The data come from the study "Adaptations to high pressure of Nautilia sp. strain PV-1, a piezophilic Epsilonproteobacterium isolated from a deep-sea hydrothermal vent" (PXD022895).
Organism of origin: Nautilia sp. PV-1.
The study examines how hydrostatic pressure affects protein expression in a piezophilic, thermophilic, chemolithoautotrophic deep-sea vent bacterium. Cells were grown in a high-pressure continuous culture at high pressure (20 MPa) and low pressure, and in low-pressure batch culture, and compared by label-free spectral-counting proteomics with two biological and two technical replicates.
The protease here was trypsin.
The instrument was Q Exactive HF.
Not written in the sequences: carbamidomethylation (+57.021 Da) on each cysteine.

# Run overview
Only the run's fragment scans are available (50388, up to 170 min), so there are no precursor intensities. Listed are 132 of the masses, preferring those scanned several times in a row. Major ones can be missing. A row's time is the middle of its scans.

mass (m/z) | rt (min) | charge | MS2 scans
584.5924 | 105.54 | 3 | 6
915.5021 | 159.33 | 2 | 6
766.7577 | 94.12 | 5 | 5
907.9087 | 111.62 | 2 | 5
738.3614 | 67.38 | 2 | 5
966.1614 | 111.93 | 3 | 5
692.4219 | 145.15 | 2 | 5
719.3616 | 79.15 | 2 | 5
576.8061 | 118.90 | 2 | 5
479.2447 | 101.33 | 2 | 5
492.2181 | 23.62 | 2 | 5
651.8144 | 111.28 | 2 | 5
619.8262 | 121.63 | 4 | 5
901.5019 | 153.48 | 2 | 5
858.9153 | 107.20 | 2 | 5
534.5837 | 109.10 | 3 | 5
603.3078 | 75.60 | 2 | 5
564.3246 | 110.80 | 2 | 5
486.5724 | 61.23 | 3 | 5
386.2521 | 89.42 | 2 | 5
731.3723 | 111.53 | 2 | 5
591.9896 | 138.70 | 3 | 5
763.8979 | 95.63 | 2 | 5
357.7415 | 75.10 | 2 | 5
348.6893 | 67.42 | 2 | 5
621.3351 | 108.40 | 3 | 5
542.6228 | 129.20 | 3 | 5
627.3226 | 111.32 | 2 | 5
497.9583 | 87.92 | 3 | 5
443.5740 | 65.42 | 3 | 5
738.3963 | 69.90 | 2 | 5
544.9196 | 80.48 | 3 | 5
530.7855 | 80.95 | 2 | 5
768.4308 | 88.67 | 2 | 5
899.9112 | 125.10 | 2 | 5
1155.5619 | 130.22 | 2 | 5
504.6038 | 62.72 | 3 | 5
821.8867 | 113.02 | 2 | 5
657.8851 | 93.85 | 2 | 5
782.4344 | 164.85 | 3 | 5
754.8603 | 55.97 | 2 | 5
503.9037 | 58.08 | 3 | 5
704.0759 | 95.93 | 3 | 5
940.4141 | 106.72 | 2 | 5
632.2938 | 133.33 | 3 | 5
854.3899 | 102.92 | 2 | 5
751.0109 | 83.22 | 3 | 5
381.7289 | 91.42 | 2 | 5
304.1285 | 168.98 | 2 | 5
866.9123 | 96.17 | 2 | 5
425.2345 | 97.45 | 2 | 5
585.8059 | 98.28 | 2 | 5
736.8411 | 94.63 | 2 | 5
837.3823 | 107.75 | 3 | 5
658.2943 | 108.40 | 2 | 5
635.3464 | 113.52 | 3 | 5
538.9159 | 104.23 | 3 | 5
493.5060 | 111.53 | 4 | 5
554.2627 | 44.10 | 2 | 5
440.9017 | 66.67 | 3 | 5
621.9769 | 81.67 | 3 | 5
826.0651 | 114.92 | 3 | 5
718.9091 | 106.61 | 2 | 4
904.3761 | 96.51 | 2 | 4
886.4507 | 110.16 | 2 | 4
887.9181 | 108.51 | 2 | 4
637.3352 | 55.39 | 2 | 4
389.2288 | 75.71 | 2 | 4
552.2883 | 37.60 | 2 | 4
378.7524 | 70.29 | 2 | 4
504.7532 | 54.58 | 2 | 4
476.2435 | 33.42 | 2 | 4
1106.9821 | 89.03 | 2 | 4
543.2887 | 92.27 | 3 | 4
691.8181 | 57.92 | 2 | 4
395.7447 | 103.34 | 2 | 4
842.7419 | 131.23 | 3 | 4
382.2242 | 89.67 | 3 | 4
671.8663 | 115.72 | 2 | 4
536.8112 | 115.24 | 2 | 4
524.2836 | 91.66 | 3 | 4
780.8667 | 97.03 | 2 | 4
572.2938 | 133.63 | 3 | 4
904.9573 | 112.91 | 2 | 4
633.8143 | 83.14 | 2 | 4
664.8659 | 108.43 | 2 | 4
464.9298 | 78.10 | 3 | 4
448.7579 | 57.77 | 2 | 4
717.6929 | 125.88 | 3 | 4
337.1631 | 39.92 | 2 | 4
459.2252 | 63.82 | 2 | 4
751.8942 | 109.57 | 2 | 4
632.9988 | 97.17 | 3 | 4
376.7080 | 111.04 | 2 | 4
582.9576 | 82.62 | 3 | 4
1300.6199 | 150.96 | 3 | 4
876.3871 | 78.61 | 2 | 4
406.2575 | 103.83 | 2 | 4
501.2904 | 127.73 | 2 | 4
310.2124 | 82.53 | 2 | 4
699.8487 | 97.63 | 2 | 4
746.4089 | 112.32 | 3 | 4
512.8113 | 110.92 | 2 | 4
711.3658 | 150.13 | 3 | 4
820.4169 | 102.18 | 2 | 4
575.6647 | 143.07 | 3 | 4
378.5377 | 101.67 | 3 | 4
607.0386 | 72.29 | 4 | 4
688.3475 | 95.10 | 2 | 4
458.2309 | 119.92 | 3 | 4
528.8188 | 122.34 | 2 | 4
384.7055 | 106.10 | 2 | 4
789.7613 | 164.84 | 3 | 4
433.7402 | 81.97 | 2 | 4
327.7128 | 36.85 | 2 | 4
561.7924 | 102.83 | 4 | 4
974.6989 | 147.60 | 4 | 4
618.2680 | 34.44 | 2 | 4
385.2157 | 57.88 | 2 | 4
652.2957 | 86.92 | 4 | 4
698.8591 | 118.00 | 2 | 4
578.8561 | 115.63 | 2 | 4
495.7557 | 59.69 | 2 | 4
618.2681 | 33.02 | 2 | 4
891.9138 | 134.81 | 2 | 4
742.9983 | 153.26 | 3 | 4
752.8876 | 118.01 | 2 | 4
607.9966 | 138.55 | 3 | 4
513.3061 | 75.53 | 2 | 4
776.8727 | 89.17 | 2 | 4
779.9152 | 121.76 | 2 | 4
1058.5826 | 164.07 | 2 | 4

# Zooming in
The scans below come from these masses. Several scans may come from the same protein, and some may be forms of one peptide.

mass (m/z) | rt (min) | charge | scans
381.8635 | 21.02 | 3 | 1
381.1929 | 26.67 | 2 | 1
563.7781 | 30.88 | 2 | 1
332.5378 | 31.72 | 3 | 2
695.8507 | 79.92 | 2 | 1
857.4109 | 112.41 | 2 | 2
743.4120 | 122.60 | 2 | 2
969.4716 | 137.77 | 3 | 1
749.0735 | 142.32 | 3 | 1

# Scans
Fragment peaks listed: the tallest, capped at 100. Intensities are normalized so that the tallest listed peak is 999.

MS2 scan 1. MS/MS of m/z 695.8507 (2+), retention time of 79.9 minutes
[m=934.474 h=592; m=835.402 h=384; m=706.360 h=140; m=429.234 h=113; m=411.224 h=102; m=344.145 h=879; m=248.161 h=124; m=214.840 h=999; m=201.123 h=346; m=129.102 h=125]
What each peak is: 248.16 -> y2; 706.36 -> y6; 835.40 -> y7; 934.47 -> y8; 344.15 -> b3; 129.10 -> y1-H2O; 201.12 -> a2; 429.23 -> int(IVES)
Proposed peptides: {"LDDIVESEEITK": "90%"}
Source protein: Heat shock protein HslVU, ATPase subunit HslU (hslU, B9L5M3, Nautilia profundicola)

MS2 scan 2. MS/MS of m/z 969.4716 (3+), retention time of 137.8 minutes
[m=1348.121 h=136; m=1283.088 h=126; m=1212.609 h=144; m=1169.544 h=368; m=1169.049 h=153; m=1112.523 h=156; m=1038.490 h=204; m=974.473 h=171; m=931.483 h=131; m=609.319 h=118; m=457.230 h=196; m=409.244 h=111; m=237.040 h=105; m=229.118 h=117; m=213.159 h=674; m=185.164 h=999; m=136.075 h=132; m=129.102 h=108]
What each peak is: no ion series assigned
Proposed peptides: no peptide assigned

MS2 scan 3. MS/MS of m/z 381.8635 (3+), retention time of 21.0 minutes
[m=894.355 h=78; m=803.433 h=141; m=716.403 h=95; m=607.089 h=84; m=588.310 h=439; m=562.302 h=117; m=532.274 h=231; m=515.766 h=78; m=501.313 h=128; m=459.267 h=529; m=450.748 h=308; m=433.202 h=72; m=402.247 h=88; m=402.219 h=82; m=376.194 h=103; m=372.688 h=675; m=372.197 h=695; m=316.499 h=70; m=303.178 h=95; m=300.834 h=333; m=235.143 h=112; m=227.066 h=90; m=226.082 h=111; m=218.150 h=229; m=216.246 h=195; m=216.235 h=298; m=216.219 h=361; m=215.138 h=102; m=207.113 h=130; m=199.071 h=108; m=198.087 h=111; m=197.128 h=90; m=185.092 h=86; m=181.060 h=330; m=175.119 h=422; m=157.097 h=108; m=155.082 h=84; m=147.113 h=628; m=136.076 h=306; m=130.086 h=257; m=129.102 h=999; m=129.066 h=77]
What each peak is: 175.12 -> y1; 303.18 -> y2; 402.25 -> y3; 459.27 -> y4; 588.31 -> y5; 716.40 -> y6; 803.43 -> y7; 402.22 -> y7++; 450.75 -> y8++; 300.83 -> y8+++; 226.08 -> b2-H2O; 227.07 -> b2-NH3
Proposed peptides: {"QDPSKEGVQR": "99%"}
Source protein: Heat shock protein HslVU, ATPase subunit HslU (hslU, B9L5M3, Nautilia profundicola)

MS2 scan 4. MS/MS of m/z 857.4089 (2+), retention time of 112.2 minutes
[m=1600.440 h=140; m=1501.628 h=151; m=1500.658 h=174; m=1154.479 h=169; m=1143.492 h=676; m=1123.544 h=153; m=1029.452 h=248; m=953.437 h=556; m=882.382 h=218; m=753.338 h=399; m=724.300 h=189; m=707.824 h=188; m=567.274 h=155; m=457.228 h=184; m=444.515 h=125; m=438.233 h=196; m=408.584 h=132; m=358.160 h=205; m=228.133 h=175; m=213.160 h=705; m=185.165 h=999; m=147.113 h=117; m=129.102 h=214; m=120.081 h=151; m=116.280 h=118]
What each peak is: 147.11 -> y1; 438.23 -> y4; 567.27 -> y5; 753.34 -> y7; 882.38 -> y8; 1029.45 -> y9; 1143.49 -> y10; 1500.66 -> y13; 213.16 -> b2; 457.23 -> b4; 129.10 -> y1-H2O; 185.17 -> a2; 228.13 -> int(IN); 358.16 -> int(LED); 120.08 -> imm. F
Proposed peptides: {"VLEDINFEADEYAGK as its M+1 isotope": "99%"}
Source protein: Heat shock protein HslVU, ATPase subunit HslU (hslU, B9L5M3, Nautilia profundicola)

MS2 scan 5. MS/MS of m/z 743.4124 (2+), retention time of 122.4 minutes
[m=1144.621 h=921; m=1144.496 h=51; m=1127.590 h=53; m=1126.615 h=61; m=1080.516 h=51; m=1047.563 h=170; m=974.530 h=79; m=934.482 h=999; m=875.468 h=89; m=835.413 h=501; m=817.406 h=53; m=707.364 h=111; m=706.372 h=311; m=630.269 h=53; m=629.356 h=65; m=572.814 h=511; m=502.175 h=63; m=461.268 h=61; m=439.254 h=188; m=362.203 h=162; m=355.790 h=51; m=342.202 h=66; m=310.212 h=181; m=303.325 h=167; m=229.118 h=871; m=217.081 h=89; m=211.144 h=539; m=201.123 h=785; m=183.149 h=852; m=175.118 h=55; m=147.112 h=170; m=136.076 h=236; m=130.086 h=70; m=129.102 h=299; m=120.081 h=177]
What each peak is: 147.11 -> y1; 362.20 -> y3; 461.27 -> y4; 706.37 -> y7; 835.41 -> y8; 934.48 -> y9; 1047.56 -> y10; 1144.62 -> y11; 572.81 -> y11++; 629.36 -> y12++; 229.12 -> b2; 342.20 -> b3; 439.25 -> b4; 129.10 -> y1-H2O; 130.09 -> y1-NH3; 817.41 -> y8-H2O; 1126.62 -> y11-H2O; 1127.59 -> y11-NH3; 201.12 -> a2; 183.15 -> int(LP-CO); 211.14 -> int(LP); 310.21 -> int(PIV)
Proposed peptides: {"DLLPIVEGSTVNTK": "99%"}
Source protein: Heat shock protein HslVU, ATPase subunit HslU (hslU, B9L5M3, Nautilia profundicola)

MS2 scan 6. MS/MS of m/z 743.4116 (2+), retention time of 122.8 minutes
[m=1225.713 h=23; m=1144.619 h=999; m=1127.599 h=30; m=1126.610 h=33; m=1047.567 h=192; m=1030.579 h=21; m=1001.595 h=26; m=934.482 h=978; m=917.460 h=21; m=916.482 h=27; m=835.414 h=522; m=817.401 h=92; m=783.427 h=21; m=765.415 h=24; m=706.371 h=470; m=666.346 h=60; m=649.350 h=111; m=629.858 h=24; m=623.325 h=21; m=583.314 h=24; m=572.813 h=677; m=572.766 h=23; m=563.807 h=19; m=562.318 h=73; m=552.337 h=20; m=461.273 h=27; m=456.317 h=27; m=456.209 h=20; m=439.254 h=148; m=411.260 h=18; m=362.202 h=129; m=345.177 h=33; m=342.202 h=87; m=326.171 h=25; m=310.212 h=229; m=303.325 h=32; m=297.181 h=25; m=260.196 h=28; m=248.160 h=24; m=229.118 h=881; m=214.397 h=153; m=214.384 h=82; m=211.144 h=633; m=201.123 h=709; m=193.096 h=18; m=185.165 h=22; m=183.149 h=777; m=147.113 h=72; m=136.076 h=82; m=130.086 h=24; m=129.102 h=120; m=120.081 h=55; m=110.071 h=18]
Same precursor as scan 5 and at about the same time. The peaks in common include that scan's y3, y4, y7, y8, y9, y10, y11 and y11++.
What each peak is: 147.11 -> y1; 248.16 -> y2; 362.20 -> y3; 461.27 -> y4; 562.32 -> y5; 649.35 -> y6; 706.37 -> y7; 835.41 -> y8; 934.48 -> y9; 1047.57 -> y10; 1144.62 -> y11; 572.81 -> y11++; 229.12 -> b2; 342.20 -> b3; 439.25 -> b4; 552.34 -> b5; 129.10 -> y1-H2O; 130.09 -> y1-NH3; 345.18 -> y3-NH3; 817.40 -> y8-H2O; 917.46 -> y9-NH3; 1126.61 -> y11-H2O; 1127.60 -> y11-NH3; 563.81 -> y11-H2O++; 201.12 -> a2; 411.26 -> a4; 183.15 -> int(LP-CO); 211.14 -> int(LP); 310.21 -> int(PIV)
Proposed peptides: {"DLLPIVEGSTVNTK": "99%"}
Source protein: Heat shock protein HslVU, ATPase subunit HslU (hslU, B9L5M3, Nautilia profundicola)

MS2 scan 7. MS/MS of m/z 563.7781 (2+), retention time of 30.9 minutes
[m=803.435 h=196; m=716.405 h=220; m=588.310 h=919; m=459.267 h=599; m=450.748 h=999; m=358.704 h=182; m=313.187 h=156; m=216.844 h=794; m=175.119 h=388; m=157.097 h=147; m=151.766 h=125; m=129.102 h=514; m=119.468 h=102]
Against scan 3, this peptide measures about 17.03 Da lighter. Shared peaks include that scan's y1, y4, y5, y6, y7 and y8++.
What each peak is: 175.12 -> y1; 459.27 -> y4; 588.31 -> y5; 716.41 -> y6; 358.70 -> y6++; 803.44 -> y7; 450.75 -> y8++; 129.10 -> int(GV-CO); 157.10 -> int(GV); 313.19 -> int(PSK)
Proposed peptides: {"[-17.0265]-QDPSKEGVQR": "99%"}
Source protein: Heat shock protein HslVU, ATPase subunit HslU (hslU, B9L5M3, Nautilia profundicola)

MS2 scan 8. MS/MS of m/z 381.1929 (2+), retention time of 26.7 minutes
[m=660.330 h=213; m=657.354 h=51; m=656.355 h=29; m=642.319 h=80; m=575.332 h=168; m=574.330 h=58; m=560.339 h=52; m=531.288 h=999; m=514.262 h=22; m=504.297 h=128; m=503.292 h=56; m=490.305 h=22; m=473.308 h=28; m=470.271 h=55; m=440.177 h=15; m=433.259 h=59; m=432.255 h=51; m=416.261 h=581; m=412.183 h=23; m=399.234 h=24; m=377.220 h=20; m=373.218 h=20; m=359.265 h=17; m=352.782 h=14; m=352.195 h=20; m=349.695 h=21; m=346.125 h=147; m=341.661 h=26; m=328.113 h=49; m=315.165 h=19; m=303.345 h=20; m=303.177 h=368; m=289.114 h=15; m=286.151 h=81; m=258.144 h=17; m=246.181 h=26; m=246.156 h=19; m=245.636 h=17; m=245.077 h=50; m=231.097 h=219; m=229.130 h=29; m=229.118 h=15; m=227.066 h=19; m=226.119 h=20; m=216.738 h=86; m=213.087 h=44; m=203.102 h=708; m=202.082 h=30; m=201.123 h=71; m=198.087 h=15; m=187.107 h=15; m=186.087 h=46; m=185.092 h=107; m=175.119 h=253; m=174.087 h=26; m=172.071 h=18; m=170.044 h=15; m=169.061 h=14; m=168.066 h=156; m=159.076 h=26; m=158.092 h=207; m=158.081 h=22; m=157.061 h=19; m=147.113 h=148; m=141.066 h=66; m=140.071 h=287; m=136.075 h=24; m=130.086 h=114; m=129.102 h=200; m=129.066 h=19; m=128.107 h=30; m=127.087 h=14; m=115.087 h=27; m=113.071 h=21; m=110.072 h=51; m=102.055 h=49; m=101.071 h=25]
What each peak is: 175.12 -> y1; 246.16 -> y2; 303.18 -> y3; 416.26 -> y4; 531.29 -> y5; 660.33 -> y6; 231.10 -> b2; 346.13 -> b3; 158.09 -> y1-NH3; 229.13 -> y2-NH3; 286.15 -> y3-NH3; 399.23 -> y4-NH3; 514.26 -> y5-NH3; 642.32 -> y6-H2O; 213.09 -> b2-H2O; 328.11 -> b3-H2O; 203.10 -> a2; 101.07 -> int(GA-CO); 129.07 -> int(GA); 201.12 -> int(DI-CO); 227.07 -> int(ED-H2O); 229.12 -> int(DI); 245.08 -> int(ED); 102.06 -> imm. E
Proposed peptides: {"TEDIGAR": "99%"}
Source protein: Heat shock protein HslVU, ATPase subunit HslU (hslU, B9L5M3, Nautilia profundicola)

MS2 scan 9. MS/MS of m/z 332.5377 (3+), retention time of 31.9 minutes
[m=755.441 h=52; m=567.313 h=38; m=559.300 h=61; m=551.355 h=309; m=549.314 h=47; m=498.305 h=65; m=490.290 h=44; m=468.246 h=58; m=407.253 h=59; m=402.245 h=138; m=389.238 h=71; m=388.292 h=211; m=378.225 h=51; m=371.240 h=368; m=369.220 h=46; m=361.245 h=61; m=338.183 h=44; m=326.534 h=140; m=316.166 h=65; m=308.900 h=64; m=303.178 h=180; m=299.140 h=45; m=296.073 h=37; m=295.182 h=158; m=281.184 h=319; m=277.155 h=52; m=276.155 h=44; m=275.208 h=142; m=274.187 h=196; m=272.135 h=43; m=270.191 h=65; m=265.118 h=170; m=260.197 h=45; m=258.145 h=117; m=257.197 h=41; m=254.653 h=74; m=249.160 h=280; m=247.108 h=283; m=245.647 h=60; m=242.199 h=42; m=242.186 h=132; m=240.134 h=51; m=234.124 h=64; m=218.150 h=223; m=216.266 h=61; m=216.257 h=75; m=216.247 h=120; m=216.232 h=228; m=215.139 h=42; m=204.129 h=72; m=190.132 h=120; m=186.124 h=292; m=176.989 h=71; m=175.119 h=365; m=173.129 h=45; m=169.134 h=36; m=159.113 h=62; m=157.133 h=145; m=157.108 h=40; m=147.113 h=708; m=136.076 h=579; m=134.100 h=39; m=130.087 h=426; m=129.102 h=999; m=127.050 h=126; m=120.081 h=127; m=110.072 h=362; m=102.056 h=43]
What each peak is: 147.11 -> y1; 276.16 -> y2; 389.24 -> y3; 295.18 -> y5++; 270.19 -> b2; 407.25 -> b3; 204.13 -> b3++; 254.65 -> b4++; 129.10 -> y1-H2O; 130.09 -> y1-NH3; 258.15 -> y2-H2O; 490.29 -> b4-H2O; 245.65 -> b4-H2O++; 242.20 -> a2; 326.53 -> parent-H2O+++; 498.31 -> parent++; 338.18 -> int(HTV); 102.06 -> imm. E; 110.07 -> imm. H
Proposed peptides: {"RLHTVIEK": "99%"}
Source protein: Heat shock protein HslVU, ATPase subunit HslU (hslU, B9L5M3, Nautilia profundicola)

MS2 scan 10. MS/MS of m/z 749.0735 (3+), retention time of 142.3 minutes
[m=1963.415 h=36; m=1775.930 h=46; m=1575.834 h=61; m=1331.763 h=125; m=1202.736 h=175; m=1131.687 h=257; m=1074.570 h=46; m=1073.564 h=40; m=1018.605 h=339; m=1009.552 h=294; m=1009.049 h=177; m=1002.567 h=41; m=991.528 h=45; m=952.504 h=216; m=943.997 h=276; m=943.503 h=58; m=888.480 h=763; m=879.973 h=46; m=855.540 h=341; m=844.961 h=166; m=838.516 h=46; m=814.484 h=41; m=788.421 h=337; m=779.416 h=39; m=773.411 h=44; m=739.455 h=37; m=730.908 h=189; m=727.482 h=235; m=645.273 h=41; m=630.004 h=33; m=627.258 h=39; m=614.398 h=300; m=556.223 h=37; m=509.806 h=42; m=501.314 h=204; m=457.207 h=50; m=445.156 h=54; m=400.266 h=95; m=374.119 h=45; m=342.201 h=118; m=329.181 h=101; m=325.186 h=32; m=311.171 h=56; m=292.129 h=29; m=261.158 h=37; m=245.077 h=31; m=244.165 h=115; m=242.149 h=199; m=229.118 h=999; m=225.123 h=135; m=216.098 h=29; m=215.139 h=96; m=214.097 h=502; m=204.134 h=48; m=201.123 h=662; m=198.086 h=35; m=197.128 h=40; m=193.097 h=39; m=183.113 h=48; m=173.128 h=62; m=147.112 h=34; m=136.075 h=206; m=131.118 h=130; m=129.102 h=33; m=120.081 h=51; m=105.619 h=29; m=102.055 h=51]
What each peak is: 147.11 -> y1; 244.17 -> y2; 400.27 -> y3; 501.31 -> y4; 614.40 -> y5; 727.48 -> y6; 855.54 -> y7; 1018.61 -> y8; 509.81 -> y8++; 1131.69 -> y9; 1331.76 -> y11; 730.91 -> y12++; 1575.83 -> y13; 788.42 -> y13++; 844.96 -> y14++; 888.48 -> y15++; 952.50 -> y16++; 1009.05 -> y17++; 1073.56 -> y18++; 229.12 -> b2; 342.20 -> b3; 129.10 -> y1-H2O; 838.52 -> y7-NH3; 779.42 -> y13-H2O++; 879.97 -> y15-NH3++; 943.50 -> y16-H2O++; 944.00 -> y16-NH3++; 201.12 -> a2; 197.13 -> int(LT-H2O); 198.09 -> int(QS-H2O); 215.14 -> int(LT); 216.10 -> int(QS); 242.15 -> int(LQ); 245.08 -> int(DE); 292.13 -> int(YQ); 311.17 -> int(LQS-H2O); 329.18 -> int(LQS); 374.12 -> int(DEE); 445.16 -> int(DEEA); 102.06 -> imm. E; 136.08 -> imm. Y; 1009.55 -> y17++ isotope
Proposed peptides: {"VELQSLDEEALYQILTRPK": "99%"}
Source protein: Heat shock protein HslVU, ATPase subunit HslU (hslU, B9L5M3, Nautilia profundicola)

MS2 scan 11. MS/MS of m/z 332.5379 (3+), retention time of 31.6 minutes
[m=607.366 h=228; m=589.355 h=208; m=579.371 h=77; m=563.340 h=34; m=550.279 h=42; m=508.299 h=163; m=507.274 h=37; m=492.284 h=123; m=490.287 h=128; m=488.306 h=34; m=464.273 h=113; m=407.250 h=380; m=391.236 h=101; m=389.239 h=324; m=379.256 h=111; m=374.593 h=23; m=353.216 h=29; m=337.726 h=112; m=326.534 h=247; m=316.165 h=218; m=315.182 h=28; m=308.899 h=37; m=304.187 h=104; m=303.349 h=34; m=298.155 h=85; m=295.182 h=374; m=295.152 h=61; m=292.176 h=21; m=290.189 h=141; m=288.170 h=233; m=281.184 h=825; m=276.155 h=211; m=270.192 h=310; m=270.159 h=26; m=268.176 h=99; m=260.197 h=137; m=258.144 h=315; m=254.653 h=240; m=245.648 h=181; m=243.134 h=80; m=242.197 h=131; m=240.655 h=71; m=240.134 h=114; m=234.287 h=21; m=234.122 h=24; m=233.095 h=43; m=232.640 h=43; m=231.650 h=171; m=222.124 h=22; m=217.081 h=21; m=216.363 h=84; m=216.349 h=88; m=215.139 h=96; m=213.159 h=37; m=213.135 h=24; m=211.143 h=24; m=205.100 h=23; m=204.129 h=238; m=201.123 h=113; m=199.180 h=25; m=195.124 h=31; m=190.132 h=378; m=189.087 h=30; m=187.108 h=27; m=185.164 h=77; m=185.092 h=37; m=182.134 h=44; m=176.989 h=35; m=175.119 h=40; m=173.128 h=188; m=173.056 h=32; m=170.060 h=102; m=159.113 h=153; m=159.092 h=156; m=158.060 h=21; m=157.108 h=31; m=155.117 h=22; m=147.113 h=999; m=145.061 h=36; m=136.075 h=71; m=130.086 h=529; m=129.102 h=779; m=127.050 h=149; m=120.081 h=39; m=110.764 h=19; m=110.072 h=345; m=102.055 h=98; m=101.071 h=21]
Same precursor as scan 9 and at about the same time. Shared peaks include scan 9's b2, b3, b3++, b4++, y1, y2, y3 and y5++.
What each peak is: 147.11 -> y1; 276.16 -> y2; 389.24 -> y3; 195.12 -> y3++; 488.31 -> y4; 589.36 -> y5; 295.18 -> y5++; 270.19 -> b2; 407.25 -> b3; 204.13 -> b3++; 508.30 -> b4; 254.65 -> b4++; 607.37 -> b5; 304.19 -> b5++; 129.10 -> y1-H2O; 130.09 -> y1-NH3; 258.14 -> y2-H2O; 490.29 -> b4-H2O; 245.65 -> b4-H2O++; 242.20 -> a2; 379.26 -> a3; 579.37 -> a5; 326.53 -> parent-H2O+++; 173.13 -> int(TV-CO); 185.16 -> int(VI-CO); 201.12 -> int(TV); 213.16 -> int(VI); 215.14 -> int(IE-CO); 243.13 -> int(IE); 102.06 -> imm. E; 110.07 -> imm. H
Proposed peptides: {"RLHTVIEK": "99%"}
Source protein: Heat shock protein HslVU, ATPase subunit HslU (hslU, B9L5M3, Nautilia profundicola)

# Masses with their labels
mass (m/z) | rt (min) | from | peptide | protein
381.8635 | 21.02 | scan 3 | QDPSKEGVQR | hslU
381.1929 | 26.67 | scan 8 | TEDIGAR | hslU
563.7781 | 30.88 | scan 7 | [-17.0265]-QDPSKEGVQR | hslU
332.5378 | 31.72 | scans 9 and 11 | RLHTVIEK | hslU
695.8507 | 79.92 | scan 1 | LDDIVESEEITK | hslU
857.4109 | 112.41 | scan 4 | VLEDINFEADEYAGK as its M+1 isotope | hslU
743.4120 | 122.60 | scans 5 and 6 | DLLPIVEGSTVNTK | hslU
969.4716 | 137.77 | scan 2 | unknown | -
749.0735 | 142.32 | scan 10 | VELQSLDEEALYQILTRPK | hslU

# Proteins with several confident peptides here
- Scans 1, 3, 4, 5, 6, 7, 8, 9, 10 and 11: 7 peptides of Heat shock protein HslVU, ATPase subunit HslU (hslU, B9L5M3, Nautilia profundicola). These scans cover residues 264-287, 324-342, 381-410 and 423-434 of its 437 residues.